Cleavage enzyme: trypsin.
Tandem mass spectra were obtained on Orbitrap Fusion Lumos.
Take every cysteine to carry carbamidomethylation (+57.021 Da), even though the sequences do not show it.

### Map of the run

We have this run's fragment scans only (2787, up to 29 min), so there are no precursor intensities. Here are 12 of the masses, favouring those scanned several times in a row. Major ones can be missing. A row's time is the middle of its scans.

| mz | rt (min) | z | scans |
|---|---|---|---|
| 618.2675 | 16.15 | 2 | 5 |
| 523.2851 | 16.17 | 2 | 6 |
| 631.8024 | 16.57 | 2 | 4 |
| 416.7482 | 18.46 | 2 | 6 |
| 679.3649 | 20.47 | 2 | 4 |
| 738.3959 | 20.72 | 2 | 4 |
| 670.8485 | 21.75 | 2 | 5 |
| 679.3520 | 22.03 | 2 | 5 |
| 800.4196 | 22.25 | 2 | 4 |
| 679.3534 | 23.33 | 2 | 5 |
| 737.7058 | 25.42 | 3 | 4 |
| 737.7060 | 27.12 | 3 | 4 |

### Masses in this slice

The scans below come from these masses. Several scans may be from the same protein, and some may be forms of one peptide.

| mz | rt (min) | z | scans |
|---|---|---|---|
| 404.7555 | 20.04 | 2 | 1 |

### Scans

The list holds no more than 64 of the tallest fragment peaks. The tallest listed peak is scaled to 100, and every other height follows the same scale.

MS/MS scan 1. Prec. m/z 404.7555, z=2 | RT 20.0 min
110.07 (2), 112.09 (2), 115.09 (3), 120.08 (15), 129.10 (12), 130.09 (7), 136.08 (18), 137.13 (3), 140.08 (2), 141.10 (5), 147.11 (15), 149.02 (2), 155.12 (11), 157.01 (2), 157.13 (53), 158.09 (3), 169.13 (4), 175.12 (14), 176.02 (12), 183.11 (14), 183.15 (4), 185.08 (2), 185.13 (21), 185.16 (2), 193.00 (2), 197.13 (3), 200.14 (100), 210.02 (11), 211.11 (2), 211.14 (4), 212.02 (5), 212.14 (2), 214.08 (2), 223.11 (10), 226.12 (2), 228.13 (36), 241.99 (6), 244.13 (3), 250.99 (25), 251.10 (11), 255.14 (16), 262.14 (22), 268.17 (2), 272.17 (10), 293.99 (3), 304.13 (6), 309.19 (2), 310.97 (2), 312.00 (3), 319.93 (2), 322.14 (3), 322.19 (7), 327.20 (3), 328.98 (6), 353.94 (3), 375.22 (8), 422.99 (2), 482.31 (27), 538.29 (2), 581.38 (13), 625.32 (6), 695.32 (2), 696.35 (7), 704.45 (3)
What each peak is: 112.09 [immonium R-NH3]; 158.09 [y1-NH3]; 175.12 [y1]; 200.14 [a2]; 211.11 [b2-NH3]; 228.13 [b2]; 255.14 [y2-NH3]; 272.17 [y2]; 309.19 [b3-H2O]; 327.20 [b3]; 482.31 [y4]; 581.38 [y5]
Peptide matches:
1) QVVLPPR, 0.40
2) NIVPLPR, 0.20

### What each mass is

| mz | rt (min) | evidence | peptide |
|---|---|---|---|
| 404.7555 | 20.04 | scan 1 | QVVLPPR (only a guess) |